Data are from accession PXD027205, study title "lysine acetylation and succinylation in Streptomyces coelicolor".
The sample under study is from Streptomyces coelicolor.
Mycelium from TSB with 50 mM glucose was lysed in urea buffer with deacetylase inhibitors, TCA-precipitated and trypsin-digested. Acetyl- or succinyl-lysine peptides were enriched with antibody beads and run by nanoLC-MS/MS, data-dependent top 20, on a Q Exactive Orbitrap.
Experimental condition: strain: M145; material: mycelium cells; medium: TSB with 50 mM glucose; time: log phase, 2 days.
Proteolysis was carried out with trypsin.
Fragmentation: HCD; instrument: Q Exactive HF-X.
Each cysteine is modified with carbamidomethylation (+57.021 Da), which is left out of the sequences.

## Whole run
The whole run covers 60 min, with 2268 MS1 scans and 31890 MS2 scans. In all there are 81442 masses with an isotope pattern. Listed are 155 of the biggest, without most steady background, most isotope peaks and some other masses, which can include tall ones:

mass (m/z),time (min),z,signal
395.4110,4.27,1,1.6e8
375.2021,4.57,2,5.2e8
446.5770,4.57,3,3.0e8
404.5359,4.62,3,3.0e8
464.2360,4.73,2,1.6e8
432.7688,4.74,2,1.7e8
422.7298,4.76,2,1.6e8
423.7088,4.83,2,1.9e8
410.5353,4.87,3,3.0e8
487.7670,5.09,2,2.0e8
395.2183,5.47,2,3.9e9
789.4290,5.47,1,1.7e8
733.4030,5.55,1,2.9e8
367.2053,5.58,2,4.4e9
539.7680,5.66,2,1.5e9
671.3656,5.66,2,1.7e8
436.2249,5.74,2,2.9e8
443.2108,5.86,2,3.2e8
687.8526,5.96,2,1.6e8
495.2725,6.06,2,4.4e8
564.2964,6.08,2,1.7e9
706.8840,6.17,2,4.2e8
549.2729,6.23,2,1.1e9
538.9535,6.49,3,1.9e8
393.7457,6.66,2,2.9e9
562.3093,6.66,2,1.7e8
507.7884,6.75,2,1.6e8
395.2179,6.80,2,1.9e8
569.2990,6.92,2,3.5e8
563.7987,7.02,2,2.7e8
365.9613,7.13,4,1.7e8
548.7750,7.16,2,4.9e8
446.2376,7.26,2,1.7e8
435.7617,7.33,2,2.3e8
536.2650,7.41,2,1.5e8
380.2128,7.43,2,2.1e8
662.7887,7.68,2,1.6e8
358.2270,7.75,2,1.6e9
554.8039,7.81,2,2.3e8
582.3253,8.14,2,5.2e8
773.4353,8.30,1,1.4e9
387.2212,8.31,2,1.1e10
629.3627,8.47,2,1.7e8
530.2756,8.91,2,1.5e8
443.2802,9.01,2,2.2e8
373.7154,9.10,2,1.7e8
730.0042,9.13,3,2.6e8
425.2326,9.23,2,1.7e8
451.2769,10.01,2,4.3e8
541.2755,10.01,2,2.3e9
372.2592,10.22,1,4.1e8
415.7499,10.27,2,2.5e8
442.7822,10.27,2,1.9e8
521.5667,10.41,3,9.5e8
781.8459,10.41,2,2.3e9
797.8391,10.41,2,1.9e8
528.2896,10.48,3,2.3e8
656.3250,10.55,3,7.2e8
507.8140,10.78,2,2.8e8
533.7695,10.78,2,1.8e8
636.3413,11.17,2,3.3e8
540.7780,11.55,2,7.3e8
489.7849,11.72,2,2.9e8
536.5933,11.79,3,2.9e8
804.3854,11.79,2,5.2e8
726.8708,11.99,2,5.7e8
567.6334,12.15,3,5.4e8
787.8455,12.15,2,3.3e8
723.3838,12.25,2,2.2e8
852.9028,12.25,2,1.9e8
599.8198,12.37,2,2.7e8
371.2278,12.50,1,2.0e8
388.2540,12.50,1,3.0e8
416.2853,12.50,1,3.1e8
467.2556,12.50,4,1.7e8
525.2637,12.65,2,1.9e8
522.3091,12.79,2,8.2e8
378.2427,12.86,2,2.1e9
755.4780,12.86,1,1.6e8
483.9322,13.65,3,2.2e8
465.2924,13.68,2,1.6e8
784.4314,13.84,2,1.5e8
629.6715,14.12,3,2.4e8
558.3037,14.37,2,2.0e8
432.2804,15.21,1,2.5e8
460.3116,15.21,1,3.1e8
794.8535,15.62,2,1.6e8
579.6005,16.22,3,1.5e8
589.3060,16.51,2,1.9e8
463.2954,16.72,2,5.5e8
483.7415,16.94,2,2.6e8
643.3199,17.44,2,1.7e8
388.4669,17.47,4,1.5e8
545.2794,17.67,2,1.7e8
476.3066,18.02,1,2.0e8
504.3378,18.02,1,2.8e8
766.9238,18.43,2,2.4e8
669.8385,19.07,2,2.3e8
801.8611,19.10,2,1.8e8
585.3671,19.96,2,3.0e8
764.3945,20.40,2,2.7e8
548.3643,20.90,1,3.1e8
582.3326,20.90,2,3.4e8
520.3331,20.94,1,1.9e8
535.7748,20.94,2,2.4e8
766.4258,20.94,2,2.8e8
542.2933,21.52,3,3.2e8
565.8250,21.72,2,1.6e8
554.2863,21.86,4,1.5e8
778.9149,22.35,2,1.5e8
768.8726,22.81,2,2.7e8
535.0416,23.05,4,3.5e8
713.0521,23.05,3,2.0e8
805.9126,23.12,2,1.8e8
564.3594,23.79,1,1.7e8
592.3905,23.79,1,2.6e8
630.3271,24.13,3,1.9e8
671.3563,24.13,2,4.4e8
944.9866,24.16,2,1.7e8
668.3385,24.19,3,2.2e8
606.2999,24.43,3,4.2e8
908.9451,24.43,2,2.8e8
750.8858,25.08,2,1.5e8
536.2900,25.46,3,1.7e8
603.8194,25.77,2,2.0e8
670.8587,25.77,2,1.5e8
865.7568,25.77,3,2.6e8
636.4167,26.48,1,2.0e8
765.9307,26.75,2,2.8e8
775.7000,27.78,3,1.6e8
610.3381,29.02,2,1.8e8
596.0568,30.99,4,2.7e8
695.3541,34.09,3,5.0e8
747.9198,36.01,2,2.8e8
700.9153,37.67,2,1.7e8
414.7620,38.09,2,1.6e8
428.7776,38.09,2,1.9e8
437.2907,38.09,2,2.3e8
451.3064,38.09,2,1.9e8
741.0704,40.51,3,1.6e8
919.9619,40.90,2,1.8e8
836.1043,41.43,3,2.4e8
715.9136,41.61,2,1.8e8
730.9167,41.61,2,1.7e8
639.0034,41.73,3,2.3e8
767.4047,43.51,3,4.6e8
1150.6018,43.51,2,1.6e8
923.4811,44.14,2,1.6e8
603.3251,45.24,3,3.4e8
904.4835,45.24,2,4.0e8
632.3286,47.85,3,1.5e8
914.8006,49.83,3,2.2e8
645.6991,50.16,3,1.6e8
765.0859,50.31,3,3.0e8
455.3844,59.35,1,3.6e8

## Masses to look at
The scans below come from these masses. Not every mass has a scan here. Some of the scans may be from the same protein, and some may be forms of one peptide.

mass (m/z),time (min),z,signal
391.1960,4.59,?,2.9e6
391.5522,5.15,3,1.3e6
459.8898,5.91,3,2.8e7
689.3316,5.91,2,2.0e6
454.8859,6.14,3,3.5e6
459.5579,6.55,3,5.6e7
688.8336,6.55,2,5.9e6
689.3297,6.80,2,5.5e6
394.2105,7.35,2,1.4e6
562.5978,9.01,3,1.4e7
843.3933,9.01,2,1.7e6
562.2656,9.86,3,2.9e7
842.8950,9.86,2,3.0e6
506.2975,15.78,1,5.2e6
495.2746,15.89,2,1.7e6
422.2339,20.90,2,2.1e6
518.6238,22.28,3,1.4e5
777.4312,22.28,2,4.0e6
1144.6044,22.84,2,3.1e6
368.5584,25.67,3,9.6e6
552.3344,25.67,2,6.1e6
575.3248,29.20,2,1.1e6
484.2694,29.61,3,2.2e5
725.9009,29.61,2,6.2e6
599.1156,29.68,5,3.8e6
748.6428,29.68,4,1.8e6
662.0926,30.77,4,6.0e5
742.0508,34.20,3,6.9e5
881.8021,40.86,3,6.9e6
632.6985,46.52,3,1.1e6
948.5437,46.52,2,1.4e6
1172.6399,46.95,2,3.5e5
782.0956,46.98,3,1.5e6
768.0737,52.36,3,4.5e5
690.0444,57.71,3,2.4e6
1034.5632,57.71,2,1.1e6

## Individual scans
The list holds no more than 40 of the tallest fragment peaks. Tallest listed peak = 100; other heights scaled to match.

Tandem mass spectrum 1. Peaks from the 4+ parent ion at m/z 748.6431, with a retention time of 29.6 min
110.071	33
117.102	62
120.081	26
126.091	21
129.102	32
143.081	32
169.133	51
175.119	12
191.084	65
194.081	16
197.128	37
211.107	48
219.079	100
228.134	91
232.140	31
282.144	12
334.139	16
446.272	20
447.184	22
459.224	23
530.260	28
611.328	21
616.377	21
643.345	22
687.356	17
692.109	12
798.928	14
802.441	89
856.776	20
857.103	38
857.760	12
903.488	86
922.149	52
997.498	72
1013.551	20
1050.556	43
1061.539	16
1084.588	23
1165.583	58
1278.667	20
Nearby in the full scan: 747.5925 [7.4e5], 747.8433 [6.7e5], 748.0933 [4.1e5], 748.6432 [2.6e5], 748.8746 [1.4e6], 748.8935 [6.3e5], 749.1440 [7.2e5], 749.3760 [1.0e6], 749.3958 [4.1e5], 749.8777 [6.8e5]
Best candidate: VQPVFDALKPEGDFGAVHAGK[Acetyl]VGAGHFAK - 0.90
Source protein: 6-phosphogluconate dehydrogenase (SCO3877, Q7AKL1)
Fragment assignments: imm H 110.071 | imm F 120.081 | imm K(ac)-NH3 126.091 | y1-H2O 129.102 | b2-NH3 211.107 | b2 228.134 | internal-FDA 334.139 | internal-PVFD 459.224 | internal-PVFDA 530.260 | y12++ 611.328 | internal-PVFDAL 643.345 | y7 687.356 | y25+++ 856.776 | y25+++ isotope 857.103 | y27+++ 922.149 | y20++ 997.498 | y10 1013.551 | y21++ 1061.539 | y11 1084.588

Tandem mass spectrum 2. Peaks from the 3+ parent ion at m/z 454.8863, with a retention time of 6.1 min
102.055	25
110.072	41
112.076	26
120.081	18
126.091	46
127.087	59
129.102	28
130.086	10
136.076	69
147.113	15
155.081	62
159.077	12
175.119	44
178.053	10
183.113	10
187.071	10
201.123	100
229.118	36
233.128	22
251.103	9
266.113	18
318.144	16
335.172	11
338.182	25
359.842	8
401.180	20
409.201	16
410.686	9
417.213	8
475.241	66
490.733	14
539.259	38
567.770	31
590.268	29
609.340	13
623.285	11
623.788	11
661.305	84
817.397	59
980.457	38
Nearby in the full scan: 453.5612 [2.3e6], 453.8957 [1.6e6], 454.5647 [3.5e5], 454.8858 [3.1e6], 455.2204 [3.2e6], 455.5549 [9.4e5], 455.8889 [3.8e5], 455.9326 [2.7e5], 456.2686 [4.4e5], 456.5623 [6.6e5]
Best candidate: VEGPYK[Formyl]ADHYR - 0.90
Source protein: Adenosylhomocysteinase (ahcY, Q9KZM1)
Fragment assignments: imm E 102.055 | imm H 110.072 | internal-GP-CO 127.087 | imm Y 136.076 | internal-GP 155.081 | internal-EG-CO 159.077 | y1 175.119 | internal-EG 187.071 | a2 201.123 | b2 229.118 | internal-GPY 318.144 | y2 338.182 | y8+++ 359.842 | y6++ 409.201 | internal-PYK[Formyl] 417.213 | y3 475.241 | y7++ 490.733 | y8++ 539.259 | y9++ 567.770 | y4 590.268 | y10-H2O++ 623.285 | y10-H2O++ isotope 623.788 | y5 661.305 | y6 817.397 | y7 980.457

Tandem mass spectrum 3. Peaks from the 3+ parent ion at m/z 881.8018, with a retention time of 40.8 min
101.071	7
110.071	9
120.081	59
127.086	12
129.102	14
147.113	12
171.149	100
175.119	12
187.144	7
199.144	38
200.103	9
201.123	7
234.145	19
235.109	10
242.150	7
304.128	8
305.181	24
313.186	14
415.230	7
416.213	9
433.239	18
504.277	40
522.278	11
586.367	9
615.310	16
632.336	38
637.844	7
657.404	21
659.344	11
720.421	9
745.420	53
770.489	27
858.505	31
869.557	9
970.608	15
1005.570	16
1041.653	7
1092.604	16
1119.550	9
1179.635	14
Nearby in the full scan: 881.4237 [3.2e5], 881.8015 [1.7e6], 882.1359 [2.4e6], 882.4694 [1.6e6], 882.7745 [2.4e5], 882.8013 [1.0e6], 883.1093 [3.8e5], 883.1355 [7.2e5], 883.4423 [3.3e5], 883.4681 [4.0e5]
Best candidate: unknown

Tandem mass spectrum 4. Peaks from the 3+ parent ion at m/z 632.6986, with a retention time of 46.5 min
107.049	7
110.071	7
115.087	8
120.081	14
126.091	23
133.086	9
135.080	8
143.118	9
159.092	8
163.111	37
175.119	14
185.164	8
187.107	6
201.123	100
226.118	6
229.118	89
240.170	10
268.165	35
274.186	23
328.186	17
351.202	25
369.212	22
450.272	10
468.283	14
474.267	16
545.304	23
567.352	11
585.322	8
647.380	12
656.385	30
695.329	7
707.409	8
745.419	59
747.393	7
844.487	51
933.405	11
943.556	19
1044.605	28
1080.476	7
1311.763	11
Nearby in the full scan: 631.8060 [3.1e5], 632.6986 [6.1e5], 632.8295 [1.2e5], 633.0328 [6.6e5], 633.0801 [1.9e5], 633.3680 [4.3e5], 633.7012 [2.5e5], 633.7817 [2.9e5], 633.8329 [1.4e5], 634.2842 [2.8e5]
Best candidate: DLVSGLPK[Acetyl]TVVISAAEVR - 0.99
Source protein: Cell shape-determining protein MreB (mreB, Q9L1G6)
Fragment assignments: imm K(ac)-NH3 126.091 | imm K(ac) 143.118 | y1 175.119 | internal-VS 187.107 | a2 201.123 | b2 229.118 | internal-PK[Acetyl]-CO 240.170 | internal-PK[Acetyl] 268.165 | y2 274.186 | b3 328.186 | internal-PK[Acetyl]T-H2O 351.202 | internal-PK[Acetyl]T 369.212 | internal-PK[Acetyl]TV 468.283 | y4 474.267 | y5 545.304 | internal-PK[Acetyl]TVV 567.352 | b6 585.322 | y12-H2O++ 647.380 | y12++ 656.385 | y7 745.419 | y8 844.487 | y9 943.556 | y10 1044.605 | y12 1311.763

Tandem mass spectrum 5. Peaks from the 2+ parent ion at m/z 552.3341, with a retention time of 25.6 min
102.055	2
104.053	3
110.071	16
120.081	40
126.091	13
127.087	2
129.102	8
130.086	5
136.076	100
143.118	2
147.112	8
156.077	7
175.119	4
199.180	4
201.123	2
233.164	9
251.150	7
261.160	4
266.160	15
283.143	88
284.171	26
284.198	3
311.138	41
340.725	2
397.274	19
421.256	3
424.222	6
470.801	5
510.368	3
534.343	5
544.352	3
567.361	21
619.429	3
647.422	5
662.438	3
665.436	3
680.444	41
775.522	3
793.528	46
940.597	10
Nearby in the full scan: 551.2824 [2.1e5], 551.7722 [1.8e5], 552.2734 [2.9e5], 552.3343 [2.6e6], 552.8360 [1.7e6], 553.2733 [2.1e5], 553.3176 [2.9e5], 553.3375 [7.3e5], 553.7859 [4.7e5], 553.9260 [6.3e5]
Best candidate: YFILK[Acetyl]IHK - 0.99
Source protein: Cell shape-determining protein MreB (mreB, Q9L1G6)
Fragment assignments: imm H 110.071 | imm F 120.081 | imm K(ac)-NH3 126.091 | y1-H2O 129.102 | y1-NH3 130.086 | imm Y 136.076 | imm K(ac) 143.118 | y1 147.112 | internal-FI-CO 233.164 | internal-IH 251.150 | internal-FI 261.160 | y2-H2O 266.160 | a2 283.143 | y2 284.171 | internal-LK[Acetyl] 284.198 | b2 311.138 | y5++ 340.725 | internal-K[Acetyl]IH 421.256 | b3 424.222 | y7++ 470.801 | internal-ILK[Acetyl]I 510.368 | internal-LK[Acetyl]IH 534.343 | internal-FILK[Acetyl] 544.352 | y4 567.361 | y5 680.444 | y6 793.528 | y7 940.597

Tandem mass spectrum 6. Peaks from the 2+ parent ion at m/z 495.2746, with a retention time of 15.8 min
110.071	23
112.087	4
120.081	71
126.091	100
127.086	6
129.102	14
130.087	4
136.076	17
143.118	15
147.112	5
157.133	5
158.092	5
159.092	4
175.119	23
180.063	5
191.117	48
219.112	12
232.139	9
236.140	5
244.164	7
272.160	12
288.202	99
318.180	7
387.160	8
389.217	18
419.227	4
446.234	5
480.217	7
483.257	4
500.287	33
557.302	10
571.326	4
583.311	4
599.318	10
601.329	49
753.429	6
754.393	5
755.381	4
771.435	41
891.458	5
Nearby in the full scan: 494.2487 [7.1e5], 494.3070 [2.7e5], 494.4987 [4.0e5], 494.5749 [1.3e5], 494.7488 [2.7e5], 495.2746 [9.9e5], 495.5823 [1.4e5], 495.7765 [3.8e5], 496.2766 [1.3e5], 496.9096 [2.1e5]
Best candidate: AFK[Acetyl]TPDLR - 0.99
Source protein: Protein translocase subunit SecY (secY, P46785)
Fragment assignments: imm R-NH3 112.087 | imm F 120.081 | imm K(ac)-NH3 126.091 | imm K(ac) 143.118 | y1-NH3 158.092 | y1 175.119 | a2 191.117 | b2 219.112 | internal-K[Acetyl]T-CO 244.164 | internal-K[Acetyl]T 272.160 | y2 288.202 | internal-FK[Acetyl] 318.180 | b3 389.217 | internal-FK[Acetyl]T 419.227 | y4-NH3 483.257 | y4 500.287 | y5 601.329 | y6-H2O 753.429 | y6 771.435

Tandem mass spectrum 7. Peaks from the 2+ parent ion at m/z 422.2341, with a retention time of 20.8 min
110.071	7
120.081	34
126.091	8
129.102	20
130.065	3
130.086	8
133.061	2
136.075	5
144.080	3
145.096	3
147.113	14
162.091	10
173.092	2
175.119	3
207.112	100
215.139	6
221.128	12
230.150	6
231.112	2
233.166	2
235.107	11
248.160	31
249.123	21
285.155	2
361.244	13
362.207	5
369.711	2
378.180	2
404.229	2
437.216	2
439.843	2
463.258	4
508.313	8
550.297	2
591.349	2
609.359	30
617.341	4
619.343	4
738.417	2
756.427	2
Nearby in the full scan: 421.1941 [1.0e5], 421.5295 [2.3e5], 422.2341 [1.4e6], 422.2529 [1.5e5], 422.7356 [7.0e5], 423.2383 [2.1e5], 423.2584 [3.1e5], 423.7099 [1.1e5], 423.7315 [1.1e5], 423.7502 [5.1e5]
Best candidate: SFTFITK - 0.99
Source protein: Large ribosomal subunit protein uL11 (rplK, P0A463)
Fragment assignments: imm F 120.081 | y1-H2O 129.102 | y1-NH3 130.086 | y1 147.113 | a2 207.112 | internal-IT 215.139 | internal-FT-CO 221.128 | y2-H2O 230.150 | internal-FT-H2O 231.112 | b2 235.107 | y2 248.160 | internal-FT 249.123 | y3 361.244 | internal-TFI 362.207 | y6-H2O++ 369.711 | y4 508.313 | y5-H2O 591.349 | y5 609.359 | y6-H2O 738.417 | y6 756.427

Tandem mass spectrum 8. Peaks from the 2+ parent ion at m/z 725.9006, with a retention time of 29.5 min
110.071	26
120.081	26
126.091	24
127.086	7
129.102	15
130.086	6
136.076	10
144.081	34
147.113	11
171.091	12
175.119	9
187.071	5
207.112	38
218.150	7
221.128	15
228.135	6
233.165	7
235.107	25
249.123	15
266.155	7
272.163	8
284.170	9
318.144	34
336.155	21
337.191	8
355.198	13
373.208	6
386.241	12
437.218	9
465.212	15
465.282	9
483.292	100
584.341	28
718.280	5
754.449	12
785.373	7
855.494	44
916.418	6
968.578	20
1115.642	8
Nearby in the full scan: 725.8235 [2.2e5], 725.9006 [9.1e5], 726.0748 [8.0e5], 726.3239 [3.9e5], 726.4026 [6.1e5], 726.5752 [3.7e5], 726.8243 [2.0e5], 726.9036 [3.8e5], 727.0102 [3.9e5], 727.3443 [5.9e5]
Compared with scan 7, the neutral mass is about 607.33 Da heavier. Recurring here: that scan's b2 and y1. Shifted by that mass: that scan's y2 to 855.494 (y8 here), y3 to 968.578 (y9 here), y4 to 1115.642 (y10 here).
Best candidate: SFTFITK[Acetyl]TPPAAK - 0.99
Source protein: Large ribosomal subunit protein uL11 (rplK, P0A463)
Fragment assignments: imm F 120.081 | imm K(ac)-NH3 126.091 | y1-H2O 129.102 | y1-NH3 130.086 | y1 147.113 | a2 207.112 | y2 218.150 | internal-FT-CO 221.128 | b2 235.107 | internal-FT 249.123 | y3-NH3 272.163 | b3-H2O 318.144 | b3 336.155 | internal-TK[Acetyl]T-H2O 355.198 | internal-TK[Acetyl]T 373.208 | y4 386.241 | b4-H2O 465.212 | y5 483.292 | y6 584.341 | y7 754.449 | y8 855.494 | y9 968.578 | y10 1115.642

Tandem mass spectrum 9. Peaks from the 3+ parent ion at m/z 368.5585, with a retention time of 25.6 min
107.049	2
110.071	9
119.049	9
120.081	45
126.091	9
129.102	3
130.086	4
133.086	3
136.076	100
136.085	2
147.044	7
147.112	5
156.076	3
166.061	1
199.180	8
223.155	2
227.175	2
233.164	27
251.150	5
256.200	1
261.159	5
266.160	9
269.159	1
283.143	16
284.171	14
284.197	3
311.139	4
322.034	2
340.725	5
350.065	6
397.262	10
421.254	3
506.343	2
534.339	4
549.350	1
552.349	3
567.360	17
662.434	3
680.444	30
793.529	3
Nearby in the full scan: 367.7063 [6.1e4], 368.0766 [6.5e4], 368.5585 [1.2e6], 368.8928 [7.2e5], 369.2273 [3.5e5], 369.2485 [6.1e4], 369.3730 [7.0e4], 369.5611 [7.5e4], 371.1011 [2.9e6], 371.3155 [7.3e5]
Same neutral mass as scan 5, in a different charge state and at about the same time. Recurring here: that scan's b2, y1, y2, y4, y5, y5++ and y6.
Best candidate: YFILK[Acetyl]IHK - 0.99
Source protein: Cell shape-determining protein MreB (mreB, Q9L1G6)
Fragment assignments: imm H 110.071 | imm F 120.081 | imm K(ac)-NH3 126.091 | y1-H2O 129.102 | y1-NH3 130.086 | imm Y 136.076 | y1 147.112 | internal-IL-CO 199.180 | internal-IH-CO 223.155 | internal-IL 227.175 | internal-FI-CO 233.164 | internal-IH 251.150 | internal-LK[Acetyl]-CO 256.200 | internal-FI 261.159 | y2-H2O 266.160 | a2 283.143 | y2 284.171 | internal-LK[Acetyl] 284.197 | b2 311.139 | y5++ 340.725 | internal-K[Acetyl]IH 421.254 | internal-LK[Acetyl]IH 534.339 | y4-H2O 549.350 | y4 567.360 | y5 680.444 | y6 793.529

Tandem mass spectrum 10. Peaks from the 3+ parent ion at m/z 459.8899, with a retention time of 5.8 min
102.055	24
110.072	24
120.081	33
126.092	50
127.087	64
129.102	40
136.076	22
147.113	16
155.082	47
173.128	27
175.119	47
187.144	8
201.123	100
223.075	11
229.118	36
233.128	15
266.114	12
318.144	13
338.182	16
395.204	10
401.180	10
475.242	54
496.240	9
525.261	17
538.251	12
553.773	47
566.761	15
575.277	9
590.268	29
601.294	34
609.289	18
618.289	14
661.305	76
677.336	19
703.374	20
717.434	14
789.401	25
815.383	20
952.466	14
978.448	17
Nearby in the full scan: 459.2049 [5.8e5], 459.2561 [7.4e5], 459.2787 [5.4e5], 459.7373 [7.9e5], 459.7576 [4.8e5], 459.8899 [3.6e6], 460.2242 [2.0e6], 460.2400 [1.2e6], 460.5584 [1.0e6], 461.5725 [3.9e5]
Best candidate: not identified

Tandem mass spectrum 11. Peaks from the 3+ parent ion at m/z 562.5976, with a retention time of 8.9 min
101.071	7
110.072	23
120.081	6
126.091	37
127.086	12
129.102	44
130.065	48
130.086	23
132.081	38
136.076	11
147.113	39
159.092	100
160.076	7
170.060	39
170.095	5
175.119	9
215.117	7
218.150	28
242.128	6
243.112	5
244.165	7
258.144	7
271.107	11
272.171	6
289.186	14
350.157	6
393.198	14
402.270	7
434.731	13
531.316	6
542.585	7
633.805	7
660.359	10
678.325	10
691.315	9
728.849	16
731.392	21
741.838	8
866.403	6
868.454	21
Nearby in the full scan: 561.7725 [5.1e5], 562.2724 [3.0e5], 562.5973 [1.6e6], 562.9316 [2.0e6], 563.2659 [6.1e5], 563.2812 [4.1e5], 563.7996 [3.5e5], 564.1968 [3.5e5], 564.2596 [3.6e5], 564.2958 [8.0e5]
Best candidate: WTDDEK[Acetyl]HAEELAAK isolated at M+1 - 0.98
Source protein: 6-phosphogluconate dehydrogenase (SCO3877, Q7AKL1)
Fragment assignments: imm H 110.072 | imm K(ac)-NH3 126.091 | y1-H2O 129.102 | y1-NH3 130.086 | y1 147.113 | imm W 159.092 | y2 218.150 | y3 289.186 | y4 402.270 | y8++ 434.731 | y5 531.316 | y6 660.359 | y7 731.392 | y8 868.454

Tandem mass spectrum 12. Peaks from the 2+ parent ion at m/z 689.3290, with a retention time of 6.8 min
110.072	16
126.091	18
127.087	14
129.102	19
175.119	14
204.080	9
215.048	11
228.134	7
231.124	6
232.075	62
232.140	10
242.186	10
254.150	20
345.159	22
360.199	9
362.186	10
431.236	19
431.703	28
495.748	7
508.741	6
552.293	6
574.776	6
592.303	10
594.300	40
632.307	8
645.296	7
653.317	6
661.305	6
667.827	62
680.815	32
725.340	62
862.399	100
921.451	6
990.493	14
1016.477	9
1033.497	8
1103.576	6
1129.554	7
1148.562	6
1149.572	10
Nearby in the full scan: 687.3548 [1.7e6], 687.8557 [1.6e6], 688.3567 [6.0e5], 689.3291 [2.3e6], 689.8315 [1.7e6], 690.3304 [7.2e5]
Best candidate: none found

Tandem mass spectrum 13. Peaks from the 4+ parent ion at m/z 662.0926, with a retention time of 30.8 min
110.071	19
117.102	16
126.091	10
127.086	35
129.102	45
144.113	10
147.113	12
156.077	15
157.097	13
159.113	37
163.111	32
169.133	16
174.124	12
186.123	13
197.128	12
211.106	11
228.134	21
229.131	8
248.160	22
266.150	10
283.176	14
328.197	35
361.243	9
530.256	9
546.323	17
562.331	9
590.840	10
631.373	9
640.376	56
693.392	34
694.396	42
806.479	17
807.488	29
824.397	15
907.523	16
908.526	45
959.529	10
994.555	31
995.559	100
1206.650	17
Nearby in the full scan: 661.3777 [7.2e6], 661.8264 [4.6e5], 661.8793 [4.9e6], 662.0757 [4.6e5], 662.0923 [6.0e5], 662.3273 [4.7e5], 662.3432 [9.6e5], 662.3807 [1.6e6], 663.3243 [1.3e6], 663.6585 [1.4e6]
Best candidate: VQPVFDALKPEGDFGAVHAGK[Acetyl]VGAGH - 0.35; alternatively other - 0.65
Source protein: 6-phosphogluconate dehydrogenase (SCO3877, Q7AKL1), if the peptide is right
Fragment assignments: imm H 110.071 | imm K(ac)-NH3 126.091 | y1 156.077 | b2-NH3 211.106 | b2 228.134 | y17++ 824.397 | b11-H2O 1206.650

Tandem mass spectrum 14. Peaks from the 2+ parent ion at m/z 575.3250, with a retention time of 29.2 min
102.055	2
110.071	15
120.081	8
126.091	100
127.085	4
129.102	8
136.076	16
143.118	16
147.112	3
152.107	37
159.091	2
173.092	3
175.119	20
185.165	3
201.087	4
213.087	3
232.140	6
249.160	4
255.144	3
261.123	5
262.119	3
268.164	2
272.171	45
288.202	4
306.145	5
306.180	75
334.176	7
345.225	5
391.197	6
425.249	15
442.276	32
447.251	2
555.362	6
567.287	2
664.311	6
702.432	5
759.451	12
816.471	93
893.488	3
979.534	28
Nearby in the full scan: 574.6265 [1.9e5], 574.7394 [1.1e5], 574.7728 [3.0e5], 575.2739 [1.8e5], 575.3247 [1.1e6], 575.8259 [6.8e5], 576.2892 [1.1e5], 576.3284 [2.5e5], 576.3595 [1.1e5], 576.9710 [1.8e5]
Best candidate: K[Acetyl]YGGFIPGIR - 0.99
Source protein: Protein translocase subunit SecY (secY, P46785)
Fragment assignments: imm F 120.081 | imm K(ac)-NH3 126.091 | imm Y 136.076 | a1 143.118 | y1 175.119 | internal-GGF 262.119 | internal-IPG 268.164 | y2 288.202 | a2 306.180 | b2 334.176 | y3 345.225 | b3 391.197 | y4-NH3 425.249 | y4 442.276 | y5 555.362 | y6 702.432 | y7 759.451 | y8 816.471 | y9 979.534

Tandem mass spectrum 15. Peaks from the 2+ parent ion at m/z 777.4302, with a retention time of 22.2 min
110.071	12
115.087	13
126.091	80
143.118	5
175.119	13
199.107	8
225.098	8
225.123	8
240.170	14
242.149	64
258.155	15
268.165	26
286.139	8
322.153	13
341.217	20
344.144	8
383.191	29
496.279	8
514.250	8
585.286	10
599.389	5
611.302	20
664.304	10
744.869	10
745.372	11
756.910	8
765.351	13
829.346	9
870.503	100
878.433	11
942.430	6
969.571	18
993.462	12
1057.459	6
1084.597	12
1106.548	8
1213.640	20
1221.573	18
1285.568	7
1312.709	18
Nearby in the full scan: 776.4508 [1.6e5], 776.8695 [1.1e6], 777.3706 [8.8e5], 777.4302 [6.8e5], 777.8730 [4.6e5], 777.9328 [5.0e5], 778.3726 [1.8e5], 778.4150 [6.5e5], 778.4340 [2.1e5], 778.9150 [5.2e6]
Best candidate: AK[Acetyl]VEDVPSSPTLIR - 0.99
Source protein: Transcriptional regulatory protein AfsQ1 (afsQ1, Q04942)
Fragment assignments: imm K(ac)-NH3 126.091 | imm K(ac) 143.118 | y1 175.119 | internal-PT 199.107 | b2-NH3 225.123 | b2 242.149 | internal-SPT 286.139 | b3 341.217 | internal-VED 344.144 | internal-K[Acetyl]VED 514.250 | b5 585.286 | y5 599.389 | y8 870.503 | y9 969.571 | y10 1084.597 | y11 1213.640 | y12 1312.709

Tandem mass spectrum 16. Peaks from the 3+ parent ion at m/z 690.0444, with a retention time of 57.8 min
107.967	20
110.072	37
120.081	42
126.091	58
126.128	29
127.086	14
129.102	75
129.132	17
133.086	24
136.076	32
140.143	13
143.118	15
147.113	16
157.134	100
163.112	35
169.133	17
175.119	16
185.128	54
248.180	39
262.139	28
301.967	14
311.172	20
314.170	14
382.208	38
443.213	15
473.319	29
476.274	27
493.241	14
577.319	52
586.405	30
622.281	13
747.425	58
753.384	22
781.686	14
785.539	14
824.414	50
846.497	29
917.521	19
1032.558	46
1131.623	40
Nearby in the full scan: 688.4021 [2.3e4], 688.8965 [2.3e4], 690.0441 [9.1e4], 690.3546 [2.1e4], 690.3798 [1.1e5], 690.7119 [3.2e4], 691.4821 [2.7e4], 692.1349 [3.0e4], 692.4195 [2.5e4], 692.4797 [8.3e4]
Best candidate: AIEEPVNAIVDAVK[Acetyl]TTLDK - 0.99
Source protein: Cell shape-determining protein MreB (mreB, Q9L1G6)
Fragment assignments: imm K(ac)-NH3 126.091 | y1-H2O 129.102 | imm K(ac) 143.118 | y1 147.113 | a2 157.134 | b2 185.128 | y2 262.139 | internal-PVN 311.172 | b3 314.170 | internal-PVNA 382.208 | b4 443.213 | y4 476.274 | y5 577.319 | y6 747.425 | b7 753.384 | b8 824.414 | y7 846.497 | y8 917.521 | y9 1032.558 | y10 1131.623

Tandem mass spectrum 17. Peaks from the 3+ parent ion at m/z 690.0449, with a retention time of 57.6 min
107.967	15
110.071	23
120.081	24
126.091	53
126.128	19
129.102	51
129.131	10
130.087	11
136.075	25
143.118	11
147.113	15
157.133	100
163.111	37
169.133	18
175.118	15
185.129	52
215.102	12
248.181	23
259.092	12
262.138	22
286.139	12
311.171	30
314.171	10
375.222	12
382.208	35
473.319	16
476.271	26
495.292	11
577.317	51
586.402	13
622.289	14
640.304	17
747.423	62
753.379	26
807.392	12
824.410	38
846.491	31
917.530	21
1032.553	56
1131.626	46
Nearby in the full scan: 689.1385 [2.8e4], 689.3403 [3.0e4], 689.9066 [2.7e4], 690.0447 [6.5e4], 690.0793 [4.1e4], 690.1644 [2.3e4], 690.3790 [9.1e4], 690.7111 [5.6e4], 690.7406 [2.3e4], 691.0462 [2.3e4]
The same precursor as scan 16 and at about the same time. The peaks in common include that scan's y2, y4, y5, y6, y7, y8, y9 and y10.
Best candidate: AIEEPVNAIVDAVK[Acetyl]TTLDK - 0.99
Source protein: Cell shape-determining protein MreB (mreB, Q9L1G6)
Fragment assignments: imm K(ac)-NH3 126.091 | y1-H2O 129.102 | y1-NH3 130.087 | imm K(ac) 143.118 | y1 147.113 | a2 157.133 | b2 185.129 | internal-VD 215.102 | internal-EE 259.092 | y2 262.138 | internal-VDA 286.139 | internal-PVN 311.171 | b3 314.171 | y3 375.222 | internal-PVNA 382.208 | y4 476.271 | internal-PVNAI 495.292 | y5 577.317 | y6 747.423 | b7 753.379 | b8-NH3 807.392 | b8 824.410 | y7 846.491 | y8 917.530 | y9 1032.553 | y10 1131.626

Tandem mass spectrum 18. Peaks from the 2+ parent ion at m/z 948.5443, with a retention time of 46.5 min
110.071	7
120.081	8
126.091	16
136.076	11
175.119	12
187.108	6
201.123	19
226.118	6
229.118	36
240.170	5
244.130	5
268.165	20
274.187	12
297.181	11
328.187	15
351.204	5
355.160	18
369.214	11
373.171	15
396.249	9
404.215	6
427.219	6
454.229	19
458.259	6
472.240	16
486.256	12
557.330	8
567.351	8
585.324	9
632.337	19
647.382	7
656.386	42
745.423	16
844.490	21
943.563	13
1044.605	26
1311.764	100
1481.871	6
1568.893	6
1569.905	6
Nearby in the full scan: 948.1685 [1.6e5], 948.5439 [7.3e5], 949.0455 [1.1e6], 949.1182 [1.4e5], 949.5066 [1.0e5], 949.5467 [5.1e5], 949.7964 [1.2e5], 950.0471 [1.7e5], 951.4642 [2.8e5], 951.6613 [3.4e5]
The same neutral mass as scan 4, in a different charge state and at about the same time. Shared peaks include scan 4's y1, y2, y7, y8, y9, y10, y12 and y12++.
Best candidate: DLVSGLPK[Acetyl]TVVISAAEVR - 0.99
Source protein: Cell shape-determining protein MreB (mreB, Q9L1G6)
Fragment assignments: imm K(ac)-NH3 126.091 | y1 175.119 | internal-VS 187.108 | a2 201.123 | internal-VSG-H2O 226.118 | b2 229.118 | internal-PK[Acetyl]-CO 240.170 | internal-VSG 244.130 | internal-PK[Acetyl] 268.165 | y2 274.187 | b3 328.187 | internal-PK[Acetyl]T-H2O 351.204 | internal-PK[Acetyl]T 369.214 | b5-H2O 454.229 | b5 472.240 | a6 557.330 | internal-PK[Acetyl]TVV 567.351 | b6 585.324 | y6 632.337 | y12-H2O++ 647.382 | y12++ 656.386 | y7 745.423 | y8 844.490 | y9 943.563 | y10 1044.605 | y12 1311.764 | y14 1481.871 | y15 1568.893 | y15 isotope 1569.905

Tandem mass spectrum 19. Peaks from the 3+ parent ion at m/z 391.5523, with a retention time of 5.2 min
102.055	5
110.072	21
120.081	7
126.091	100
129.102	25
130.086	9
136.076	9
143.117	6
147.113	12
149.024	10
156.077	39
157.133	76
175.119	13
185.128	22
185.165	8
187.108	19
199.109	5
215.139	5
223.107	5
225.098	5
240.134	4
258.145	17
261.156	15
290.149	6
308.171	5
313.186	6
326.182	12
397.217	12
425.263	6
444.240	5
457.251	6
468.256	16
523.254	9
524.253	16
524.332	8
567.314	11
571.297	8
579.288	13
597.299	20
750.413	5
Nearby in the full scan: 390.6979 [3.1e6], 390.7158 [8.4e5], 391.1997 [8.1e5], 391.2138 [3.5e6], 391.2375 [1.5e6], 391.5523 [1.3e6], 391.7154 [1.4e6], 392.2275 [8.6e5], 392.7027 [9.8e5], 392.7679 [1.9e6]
Best candidate: VVSHFNK[Acetyl]ATK - 0.80; alternatively other - 0.20
Source protein: UPF0246 protein SCO2297 (SCO2297, Q9L016), if the peptide is right
Fragment assignments: imm H 110.072 | imm F 120.081 | imm K(ac)-NH3 126.091 | y1-H2O 129.102 | y1-NH3 130.086 | imm K(ac) 143.117 | y1 147.113 | y7++ 444.240 | y6 750.413

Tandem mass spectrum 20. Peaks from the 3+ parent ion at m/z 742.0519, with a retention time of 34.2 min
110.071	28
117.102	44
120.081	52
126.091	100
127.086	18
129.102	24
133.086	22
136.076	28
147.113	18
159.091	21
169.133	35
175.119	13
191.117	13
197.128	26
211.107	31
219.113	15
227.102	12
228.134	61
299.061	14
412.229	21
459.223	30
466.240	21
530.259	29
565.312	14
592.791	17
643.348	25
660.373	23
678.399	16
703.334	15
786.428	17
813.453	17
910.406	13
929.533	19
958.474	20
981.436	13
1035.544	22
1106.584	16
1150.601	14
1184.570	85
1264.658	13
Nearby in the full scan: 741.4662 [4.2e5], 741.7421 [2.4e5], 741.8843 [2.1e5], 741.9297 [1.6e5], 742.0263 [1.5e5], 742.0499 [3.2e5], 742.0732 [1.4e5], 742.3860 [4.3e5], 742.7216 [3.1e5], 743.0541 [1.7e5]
Best candidate: VQPVFDALK[Acetyl]PEGDFGAVHAGK - 0.90
Source protein: 6-phosphogluconate dehydrogenase (SCO3877, Q7AKL1)
Fragment assignments: imm H 110.071 | imm F 120.081 | imm K(ac)-NH3 126.091 | y1-H2O 129.102 | y1 147.113 | b2-NH3 211.107 | b2 228.134 | y4 412.229 | internal-PVFD 459.223 | internal-PVFDA 530.259 | y6-NH3 565.312 | y12++ 592.791 | internal-PVFDAL 643.348 | y8 786.428 | y10 958.474 | y12 1184.570

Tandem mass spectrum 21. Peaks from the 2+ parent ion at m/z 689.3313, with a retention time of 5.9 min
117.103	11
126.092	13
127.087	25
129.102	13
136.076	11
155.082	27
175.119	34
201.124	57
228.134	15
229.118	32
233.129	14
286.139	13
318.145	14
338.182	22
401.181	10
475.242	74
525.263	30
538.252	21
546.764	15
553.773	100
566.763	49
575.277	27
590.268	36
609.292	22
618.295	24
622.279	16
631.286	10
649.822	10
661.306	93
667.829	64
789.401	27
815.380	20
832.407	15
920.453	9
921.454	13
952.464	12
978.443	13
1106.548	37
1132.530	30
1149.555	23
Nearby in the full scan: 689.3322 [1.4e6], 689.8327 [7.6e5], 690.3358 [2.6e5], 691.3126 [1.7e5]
Compared with scan 2, the neutral mass is about 15.01 Da heavier. Recurring here: that scan's b2, y1, y2, y3, y4 and y5. Shifted by that mass, divided by the ion's charge: that scan's y6 to 832.407, y8++ to 546.764, y9++ to 575.277.
Best candidate: VEGPYK[Carbamyl]ADHYR - 0.50; alternatively [Carbamyl]-VEGPYKADHYR - 0.35; alternatively other - 0.15
Positional isomers that this scan does not fully resolve.
Source protein: Adenosylhomocysteinase (ahcY, Q9KZM1)
Fragment assignments, assuming the first: internal-GP-CO 127.087 | imm Y 136.076 | internal-GP 155.082 | y1 175.119 | a2 201.124 | b2 229.118 | b3 286.139 | internal-GPY 318.145 | y2 338.182 | y3 475.242 | y8-NH3++ 538.252 | y8++ 546.764 | y9-NH3++ 566.763 | y9++ 575.277 | y4 590.268 | y10-NH3++ 631.286 | y5 661.306 | y6-NH3 815.380 | y6 832.407 | y7-NH3 978.443 | y9-NH3 1132.530 | y9 1149.555

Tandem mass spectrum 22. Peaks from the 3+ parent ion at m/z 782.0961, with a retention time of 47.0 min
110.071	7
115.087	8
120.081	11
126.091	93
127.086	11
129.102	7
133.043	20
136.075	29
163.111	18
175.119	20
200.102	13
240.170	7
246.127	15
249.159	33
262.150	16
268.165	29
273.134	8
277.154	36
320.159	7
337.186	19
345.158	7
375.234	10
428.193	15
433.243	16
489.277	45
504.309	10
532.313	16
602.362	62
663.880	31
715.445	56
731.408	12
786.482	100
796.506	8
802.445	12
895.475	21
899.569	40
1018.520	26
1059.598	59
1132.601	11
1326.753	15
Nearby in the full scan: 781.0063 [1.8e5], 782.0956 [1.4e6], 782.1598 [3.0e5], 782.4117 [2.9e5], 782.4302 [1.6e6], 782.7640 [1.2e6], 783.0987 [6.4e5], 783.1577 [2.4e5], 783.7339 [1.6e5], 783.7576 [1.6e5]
Best candidate: YLVGVAQATDPK[Acetyl]CIALLNLSR - 0.99
Source protein: Lipid II isoglutaminyl synthase (glutamine-hydrolyzing) subunit MurT (murT, Q9FCA1)
Fragment assignments: imm K(ac)-NH3 126.091 | imm C(cam) 133.043 | imm Y 136.075 | y1 175.119 | internal-AQ 200.102 | internal-PK[Acetyl]-CO 240.170 | a2 249.159 | y2 262.150 | internal-PK[Acetyl] 268.165 | b2 277.154 | internal-CIA 345.158 | y3 375.234 | internal-PK[Acetyl]C 428.193 | b4 433.243 | y4 489.277 | b5 532.313 | y5 602.362 | y11++ 663.880 | y6 715.445 | b7 731.408 | y7 786.482 | b8 802.445 | y8 899.569 | b10 1018.520 | y9 1059.598 | y11 1326.753

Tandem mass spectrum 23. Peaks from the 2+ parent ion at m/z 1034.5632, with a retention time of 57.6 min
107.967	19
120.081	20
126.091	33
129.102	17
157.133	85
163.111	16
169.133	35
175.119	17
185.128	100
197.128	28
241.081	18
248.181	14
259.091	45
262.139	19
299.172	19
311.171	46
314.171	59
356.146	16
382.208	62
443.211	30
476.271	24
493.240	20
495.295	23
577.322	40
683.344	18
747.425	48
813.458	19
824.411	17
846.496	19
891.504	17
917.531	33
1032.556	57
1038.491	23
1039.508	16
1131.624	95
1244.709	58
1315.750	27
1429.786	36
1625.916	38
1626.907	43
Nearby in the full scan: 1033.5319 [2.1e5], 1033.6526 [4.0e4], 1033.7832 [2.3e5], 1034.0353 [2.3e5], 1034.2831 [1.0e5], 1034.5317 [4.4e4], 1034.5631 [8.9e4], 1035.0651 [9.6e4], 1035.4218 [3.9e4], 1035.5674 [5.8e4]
The same neutral mass as scan 16, in a different charge state and at about the same time. The peaks in common include scan 16's y2, y4, y5, y6, y7, y8, y9 and y10.
Best candidate: AIEEPVNAIVDAVK[Acetyl]TTLDK - 0.99
Source protein: Cell shape-determining protein MreB (mreB, Q9L1G6)
Fragment assignments: imm K(ac)-NH3 126.091 | y1-H2O 129.102 | a2 157.133 | internal-PV-CO 169.133 | b2 185.128 | internal-PV 197.128 | internal-EE-H2O 241.081 | internal-EE 259.091 | y2 262.139 | internal-NAI 299.172 | internal-PVN 311.171 | b3 314.171 | internal-EEP 356.146 | internal-PVNA 382.208 | b4 443.211 | y4 476.271 | internal-PVNAI 495.295 | y5 577.322 | y6 747.425 | y15++ 813.458 | b8 824.411 | y7 846.496 | y8 917.531 | y9 1032.556 | y10 1131.624 | y11 1244.709 | y12 1315.750 | y13 1429.786 | y15 1625.916 | y15 isotope 1626.907

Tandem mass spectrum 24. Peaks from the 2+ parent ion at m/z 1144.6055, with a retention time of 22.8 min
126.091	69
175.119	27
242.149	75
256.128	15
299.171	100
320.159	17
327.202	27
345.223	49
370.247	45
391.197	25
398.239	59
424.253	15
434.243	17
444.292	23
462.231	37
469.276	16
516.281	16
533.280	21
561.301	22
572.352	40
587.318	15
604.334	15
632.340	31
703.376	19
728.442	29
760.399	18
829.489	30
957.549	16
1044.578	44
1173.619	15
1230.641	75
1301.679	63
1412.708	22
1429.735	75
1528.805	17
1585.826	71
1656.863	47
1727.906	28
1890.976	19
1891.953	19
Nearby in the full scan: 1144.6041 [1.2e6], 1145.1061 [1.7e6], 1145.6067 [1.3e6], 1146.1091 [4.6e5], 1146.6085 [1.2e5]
Best candidate: none found

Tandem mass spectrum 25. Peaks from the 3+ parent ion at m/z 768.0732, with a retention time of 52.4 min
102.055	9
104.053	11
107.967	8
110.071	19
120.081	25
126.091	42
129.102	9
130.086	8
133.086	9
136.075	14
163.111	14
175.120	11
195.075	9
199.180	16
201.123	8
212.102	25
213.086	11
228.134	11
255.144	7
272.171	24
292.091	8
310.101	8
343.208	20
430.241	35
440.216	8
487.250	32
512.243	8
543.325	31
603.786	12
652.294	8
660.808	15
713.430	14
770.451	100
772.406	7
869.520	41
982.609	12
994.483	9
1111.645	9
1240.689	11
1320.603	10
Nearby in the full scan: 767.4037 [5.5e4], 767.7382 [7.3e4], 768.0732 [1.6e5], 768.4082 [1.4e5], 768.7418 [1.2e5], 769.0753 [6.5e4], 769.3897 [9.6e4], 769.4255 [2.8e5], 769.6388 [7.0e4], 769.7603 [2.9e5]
Best candidate: NPDLADVHSLEELVGK[Acetyl]LSAPR - 0.99
Source protein: 6-phosphogluconate dehydrogenase (SCO3877, Q7AKL1)
Fragment assignments: imm E 102.055 | imm H 110.071 | imm K(ac)-NH3 126.091 | y1 175.120 | b2-NH3 195.075 | internal-SL 201.123 | b2 212.102 | internal-PD 213.086 | internal-GK[Acetyl] 228.134 | y2-NH3 255.144 | y2 272.171 | b3-NH3 310.101 | y3 343.208 | y4 430.241 | b4 440.216 | y5 543.325 | b12-NH3++ 652.294 | b12++ 660.808 | y6 713.430 | y7 770.451 | y8 869.520 | y9 982.609 | y10 1111.645 | y11 1240.689 | b12 1320.603

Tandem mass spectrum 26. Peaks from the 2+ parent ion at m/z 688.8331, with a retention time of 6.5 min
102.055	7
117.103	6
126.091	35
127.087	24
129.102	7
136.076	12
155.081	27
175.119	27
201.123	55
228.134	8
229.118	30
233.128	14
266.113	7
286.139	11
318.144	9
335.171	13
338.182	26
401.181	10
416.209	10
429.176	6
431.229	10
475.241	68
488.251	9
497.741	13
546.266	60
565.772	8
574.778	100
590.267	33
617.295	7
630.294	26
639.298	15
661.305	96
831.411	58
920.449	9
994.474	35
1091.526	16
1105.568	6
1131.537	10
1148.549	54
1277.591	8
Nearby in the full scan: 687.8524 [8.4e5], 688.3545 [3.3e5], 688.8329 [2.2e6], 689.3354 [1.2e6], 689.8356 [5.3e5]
Relative to scan 2, the neutral mass is about 14.01 Da heavier. Shared peaks include that scan's b2, y1, y2, y3, y4 and y5. Moved by the same mass, divided by the ion's charge: scan 2's y6 to 831.411, y6++ to 416.209, y7 to 994.474, y7++ to 497.741, y9++ to 574.778.
Best candidate: VEGPYK[Acetyl]ADHYR - 0.99
Source protein: Adenosylhomocysteinase (ahcY, Q9KZM1)
Fragment assignments: imm E 102.055 | imm K(ac)-NH3 126.091 | internal-GP-CO 127.087 | imm Y 136.076 | internal-GP 155.081 | y1 175.119 | a2 201.123 | b2 229.118 | b3 286.139 | internal-GPY 318.144 | y2 338.182 | y6++ 416.209 | internal-PYK[Acetyl] 431.229 | y3 475.241 | internal-GPYK[Acetyl] 488.251 | y7++ 497.741 | y9-H2O++ 565.772 | y9++ 574.778 | y4 590.267 | internal-PYK[Acetyl]AD 617.295 | y10-H2O++ 630.294 | y10++ 639.298 | y5 661.305 | y6 831.411 | y7 994.474 | y8 1091.526 | y9 1148.549 | y10 1277.591

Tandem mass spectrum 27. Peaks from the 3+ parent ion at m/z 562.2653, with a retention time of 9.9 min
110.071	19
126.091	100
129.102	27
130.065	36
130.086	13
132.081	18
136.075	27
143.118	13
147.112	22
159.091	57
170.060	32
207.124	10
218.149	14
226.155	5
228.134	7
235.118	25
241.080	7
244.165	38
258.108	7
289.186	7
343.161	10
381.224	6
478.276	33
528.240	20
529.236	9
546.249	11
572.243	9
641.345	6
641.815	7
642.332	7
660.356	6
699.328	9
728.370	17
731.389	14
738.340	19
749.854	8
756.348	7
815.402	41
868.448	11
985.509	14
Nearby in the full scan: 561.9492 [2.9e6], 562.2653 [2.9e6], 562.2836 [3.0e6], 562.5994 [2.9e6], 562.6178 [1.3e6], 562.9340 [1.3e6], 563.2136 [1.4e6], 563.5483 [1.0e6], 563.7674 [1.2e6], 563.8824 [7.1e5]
Best candidate: WTDDEK[Acetyl]HAEELAAK - 0.99
Source protein: 6-phosphogluconate dehydrogenase (SCO3877, Q7AKL1)
Fragment assignments: imm H 110.071 | imm K(ac)-NH3 126.091 | y1-H2O 129.102 | y1-NH3 130.086 | imm K(ac) 143.118 | y1 147.112 | imm W 159.091 | y2 218.149 | y3 289.186 | y11++ 641.815 | y6 660.356 | y12++ 699.328 | y7 731.389 | y13++ 749.854 | y8 868.448

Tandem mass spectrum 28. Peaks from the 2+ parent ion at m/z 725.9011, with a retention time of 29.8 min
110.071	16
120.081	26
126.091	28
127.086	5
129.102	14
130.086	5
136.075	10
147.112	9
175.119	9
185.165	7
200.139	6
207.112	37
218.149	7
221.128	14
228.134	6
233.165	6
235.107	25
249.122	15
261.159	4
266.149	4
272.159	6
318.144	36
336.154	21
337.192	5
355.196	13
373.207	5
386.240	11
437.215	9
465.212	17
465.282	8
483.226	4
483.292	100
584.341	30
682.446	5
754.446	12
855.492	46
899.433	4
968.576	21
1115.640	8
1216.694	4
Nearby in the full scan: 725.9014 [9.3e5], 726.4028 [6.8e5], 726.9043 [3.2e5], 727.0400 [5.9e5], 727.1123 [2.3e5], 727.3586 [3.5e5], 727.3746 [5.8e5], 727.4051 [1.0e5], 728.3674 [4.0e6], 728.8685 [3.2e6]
The same precursor as scan 8 and at about the same time. Recurring here: scan 8's y2, y4, y5, y6, y7, y8, y9 and y10.
Best candidate: SFTFITK[Acetyl]TPPAAK - 0.99
Source protein: Large ribosomal subunit protein uL11 (rplK, P0A463)
Fragment assignments: imm F 120.081 | imm K(ac)-NH3 126.091 | y1-H2O 129.102 | y1-NH3 130.086 | y1 147.112 | y2-H2O 200.139 | a2 207.112 | y2 218.149 | internal-FT-CO 221.128 | internal-FI-CO 233.165 | b2 235.107 | internal-FT 249.122 | internal-FI 261.159 | internal-PPA 266.149 | y3-NH3 272.159 | b3-H2O 318.144 | b3 336.154 | internal-TK[Acetyl]T-H2O 355.196 | internal-TK[Acetyl]T 373.207 | y4 386.240 | b4-H2O 465.212 | b4 483.226 | y5 483.292 | y6 584.341 | y7 754.446 | y8 855.492 | y9 968.576 | y10 1115.640 | y11 1216.694

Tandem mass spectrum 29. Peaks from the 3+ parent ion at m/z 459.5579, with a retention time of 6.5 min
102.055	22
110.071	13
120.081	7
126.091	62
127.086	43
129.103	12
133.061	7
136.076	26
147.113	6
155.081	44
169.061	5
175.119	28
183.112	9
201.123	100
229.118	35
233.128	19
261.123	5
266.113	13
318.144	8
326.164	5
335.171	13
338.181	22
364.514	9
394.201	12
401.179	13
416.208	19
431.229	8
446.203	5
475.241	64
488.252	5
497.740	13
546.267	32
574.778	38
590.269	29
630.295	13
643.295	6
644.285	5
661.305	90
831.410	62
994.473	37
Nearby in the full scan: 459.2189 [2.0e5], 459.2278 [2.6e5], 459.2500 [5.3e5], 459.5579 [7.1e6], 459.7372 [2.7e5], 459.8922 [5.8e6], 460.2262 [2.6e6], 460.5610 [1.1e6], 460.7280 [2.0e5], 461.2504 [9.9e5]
Same neutral mass as scan 26, at another charge and at about the same time. Recurring here: scan 26's y3, y4, y5, y6, y6++, y7, y7++ and y9++.
Best candidate: VEGPYK[Acetyl]ADHYR - 0.99
Source protein: Adenosylhomocysteinase (ahcY, Q9KZM1)
Fragment assignments: imm E 102.055 | imm H 110.071 | imm K(ac)-NH3 126.091 | internal-GP-CO 127.086 | imm Y 136.076 | internal-GP 155.081 | y1 175.119 | a2 201.123 | b2 229.118 | internal-PY-CO 233.128 | internal-PY 261.123 | internal-GPY 318.144 | y2 338.181 | y8+++ 364.514 | b7++ 394.201 | y6++ 416.208 | internal-PYK[Acetyl] 431.229 | y3 475.241 | internal-GPYK[Acetyl] 488.252 | y7++ 497.740 | y9++ 574.778 | y4 590.269 | y10-H2O++ 630.295 | y5-H2O 643.295 | y5 661.305 | y6 831.410 | y7 994.473

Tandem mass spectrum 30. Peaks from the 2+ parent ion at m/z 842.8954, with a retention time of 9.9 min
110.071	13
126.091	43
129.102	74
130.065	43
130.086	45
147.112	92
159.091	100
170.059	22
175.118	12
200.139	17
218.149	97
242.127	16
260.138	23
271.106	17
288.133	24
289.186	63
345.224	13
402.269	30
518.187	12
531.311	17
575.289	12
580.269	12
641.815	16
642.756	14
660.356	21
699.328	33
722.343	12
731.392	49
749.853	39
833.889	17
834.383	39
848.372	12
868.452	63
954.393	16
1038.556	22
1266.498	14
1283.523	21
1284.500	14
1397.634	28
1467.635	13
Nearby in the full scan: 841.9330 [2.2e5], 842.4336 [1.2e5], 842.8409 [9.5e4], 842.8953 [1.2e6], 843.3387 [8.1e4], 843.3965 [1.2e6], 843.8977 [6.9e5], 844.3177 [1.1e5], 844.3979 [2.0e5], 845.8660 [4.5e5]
The same neutral mass as scan 27, in a different charge state and at about the same time. Recurring here: that scan's y2, y3, y6, y7, y8, y11++, y12++ and y13++.
Best candidate: WTDDEK[Acetyl]HAEELAAK - 0.99
Source protein: 6-phosphogluconate dehydrogenase (SCO3877, Q7AKL1)
Fragment assignments: imm H 110.071 | imm K(ac)-NH3 126.091 | y1-H2O 129.102 | y1-NH3 130.086 | y1 147.112 | imm W 159.091 | y2-H2O 200.139 | y2 218.149 | a2 260.138 | b2 288.133 | y3 289.186 | y4 402.269 | b4 518.187 | y5 531.311 | y11++ 641.815 | y6 660.356 | y12++ 699.328 | y7 731.392 | y13++ 749.853 | parent-H2O++ 833.889 | parent-NH3++ 834.383 | y8 868.452 | b7 954.393 | y9 1038.556 | b10-NH3 1266.498 | b10 1283.523 | b12 1467.635

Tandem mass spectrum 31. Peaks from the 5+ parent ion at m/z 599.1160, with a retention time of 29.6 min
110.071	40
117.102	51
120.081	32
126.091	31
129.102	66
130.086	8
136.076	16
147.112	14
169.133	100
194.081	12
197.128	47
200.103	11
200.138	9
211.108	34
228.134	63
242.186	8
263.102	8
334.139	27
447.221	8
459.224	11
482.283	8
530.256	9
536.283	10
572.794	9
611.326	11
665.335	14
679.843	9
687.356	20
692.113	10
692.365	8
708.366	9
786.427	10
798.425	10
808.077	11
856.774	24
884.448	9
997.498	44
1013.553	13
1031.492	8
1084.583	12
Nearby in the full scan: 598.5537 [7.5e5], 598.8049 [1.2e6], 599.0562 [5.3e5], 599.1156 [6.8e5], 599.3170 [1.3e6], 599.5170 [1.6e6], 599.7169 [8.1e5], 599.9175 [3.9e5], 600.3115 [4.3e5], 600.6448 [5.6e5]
Same neutral mass as scan 1, in a different charge state and at about the same time. Shared peaks include that scan's b2, y7, y10, y11, y12++, y20++ and y25+++.
Best candidate: VQPVFDALKPEGDFGAVHAGK[Acetyl]VGAGHFAK - 0.90
Source protein: 6-phosphogluconate dehydrogenase (SCO3877, Q7AKL1)
Fragment assignments: imm H 110.071 | imm F 120.081 | imm K(ac)-NH3 126.091 | y1-H2O 129.102 | y1-NH3 130.086 | y1 147.112 | internal-PV-CO 169.133 | internal-PV 197.128 | a2 200.138 | b2-NH3 211.108 | b2 228.134 | internal-LK 242.186 | internal-FD 263.102 | internal-FDA 334.139 | internal-FDAL 447.221 | internal-PVFD 459.224 | internal-PVFDA 530.256 | y12++ 611.326 | y20+++ 665.335 | y7 687.356 | y8 786.427 | y16++ 798.425 | y25+++ 856.774 | y18++ 884.448 | y20++ 997.498 | y10 1013.553 | y11 1084.583

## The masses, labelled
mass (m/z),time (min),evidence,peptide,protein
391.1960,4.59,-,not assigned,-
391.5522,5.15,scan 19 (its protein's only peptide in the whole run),VVSHFNK[Acetyl]ATK (uncertain),"SCO2297, if the peptide is right (rests on one peptide)"
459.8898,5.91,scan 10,not assigned,-
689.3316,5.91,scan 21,VEGPYK[Carbamyl]ADHYR (site uncertain),ahcY
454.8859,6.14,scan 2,VEGPYK[Formyl]ADHYR,ahcY
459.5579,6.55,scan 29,VEGPYK[Acetyl]ADHYR,ahcY
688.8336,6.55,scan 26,VEGPYK[Acetyl]ADHYR,ahcY
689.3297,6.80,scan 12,not assigned,-
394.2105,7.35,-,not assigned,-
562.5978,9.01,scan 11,WTDDEK[Acetyl]HAEELAAK isolated at M+1,6-phosphogluconate dehydrogenase (Q7AKL1)
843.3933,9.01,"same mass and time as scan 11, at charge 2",WTDDEK[Acetyl]HAEELAAK isolated at M+1,6-phosphogluconate dehydrogenase (Q7AKL1)
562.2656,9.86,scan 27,WTDDEK[Acetyl]HAEELAAK,6-phosphogluconate dehydrogenase (Q7AKL1)
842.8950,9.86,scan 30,WTDDEK[Acetyl]HAEELAAK,6-phosphogluconate dehydrogenase (Q7AKL1)
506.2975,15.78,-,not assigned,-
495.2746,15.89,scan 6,AFK[Acetyl]TPDLR,secY
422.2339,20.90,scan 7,SFTFITK,rplK
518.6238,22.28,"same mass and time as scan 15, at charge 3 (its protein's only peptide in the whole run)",AK[Acetyl]VEDVPSSPTLIR,afsQ1 (rests on one peptide)
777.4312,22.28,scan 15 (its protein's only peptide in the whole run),AK[Acetyl]VEDVPSSPTLIR,afsQ1 (rests on one peptide)
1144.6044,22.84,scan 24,not assigned,-
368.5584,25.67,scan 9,YFILK[Acetyl]IHK,mreB
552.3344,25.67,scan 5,YFILK[Acetyl]IHK,mreB
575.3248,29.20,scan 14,K[Acetyl]YGGFIPGIR,secY
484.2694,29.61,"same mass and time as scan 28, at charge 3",SFTFITK[Acetyl]TPPAAK,rplK
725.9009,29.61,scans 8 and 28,SFTFITK[Acetyl]TPPAAK,rplK
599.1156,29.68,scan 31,VQPVFDALKPEGDFGAVHAGK[Acetyl]VGAGHFAK,6-phosphogluconate dehydrogenase (Q7AKL1)
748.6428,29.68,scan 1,VQPVFDALKPEGDFGAVHAGK[Acetyl]VGAGHFAK,6-phosphogluconate dehydrogenase (Q7AKL1)
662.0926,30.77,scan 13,VQPVFDALKPEGDFGAVHAGK[Acetyl]VGAGH (only a guess),"6-phosphogluconate dehydrogenase (Q7AKL1), if the peptide is right"
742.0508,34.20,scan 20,VQPVFDALK[Acetyl]PEGDFGAVHAGK,6-phosphogluconate dehydrogenase (Q7AKL1)
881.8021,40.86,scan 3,not assigned,-
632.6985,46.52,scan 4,DLVSGLPK[Acetyl]TVVISAAEVR,mreB
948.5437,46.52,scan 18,DLVSGLPK[Acetyl]TVVISAAEVR,mreB
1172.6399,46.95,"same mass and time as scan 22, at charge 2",YLVGVAQATDPK[Acetyl]CIALLNLSR,murT
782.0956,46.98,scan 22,YLVGVAQATDPK[Acetyl]CIALLNLSR,murT
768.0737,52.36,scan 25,NPDLADVHSLEELVGK[Acetyl]LSAPR,6-phosphogluconate dehydrogenase (Q7AKL1)
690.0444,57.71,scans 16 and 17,AIEEPVNAIVDAVK[Acetyl]TTLDK,mreB
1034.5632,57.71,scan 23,AIEEPVNAIVDAVK[Acetyl]TTLDK,mreB

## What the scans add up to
- Scans 1, 11, 20, 25, 27, 30 and 31: 4 peptides of 6-phosphogluconate dehydrogenase (SCO3877, Q7AKL1). These scans cover residues 32-52, 89-102 and 136-164 of its 291 residues. Scan 13 may belong here too.
- Scans 4, 5, 9, 16, 17, 18 and 23: 3 peptides of Cell shape-determining protein MreB (mreB, Q9L1G6). These scans cover residues 88-95, 234-251 and 253-271 of its 343 residues.
- Scans 6 and 14: 2 peptides of Protein translocase subunit SecY (secY, P46785). These scans cover residues 8-15 and 349-358 of its 437 residues.
- Scans 7, 8 and 28: 2 peptides of Large ribosomal subunit protein uL11 (rplK, P0A463). These scans cover residues 68-80 of its 144 residues.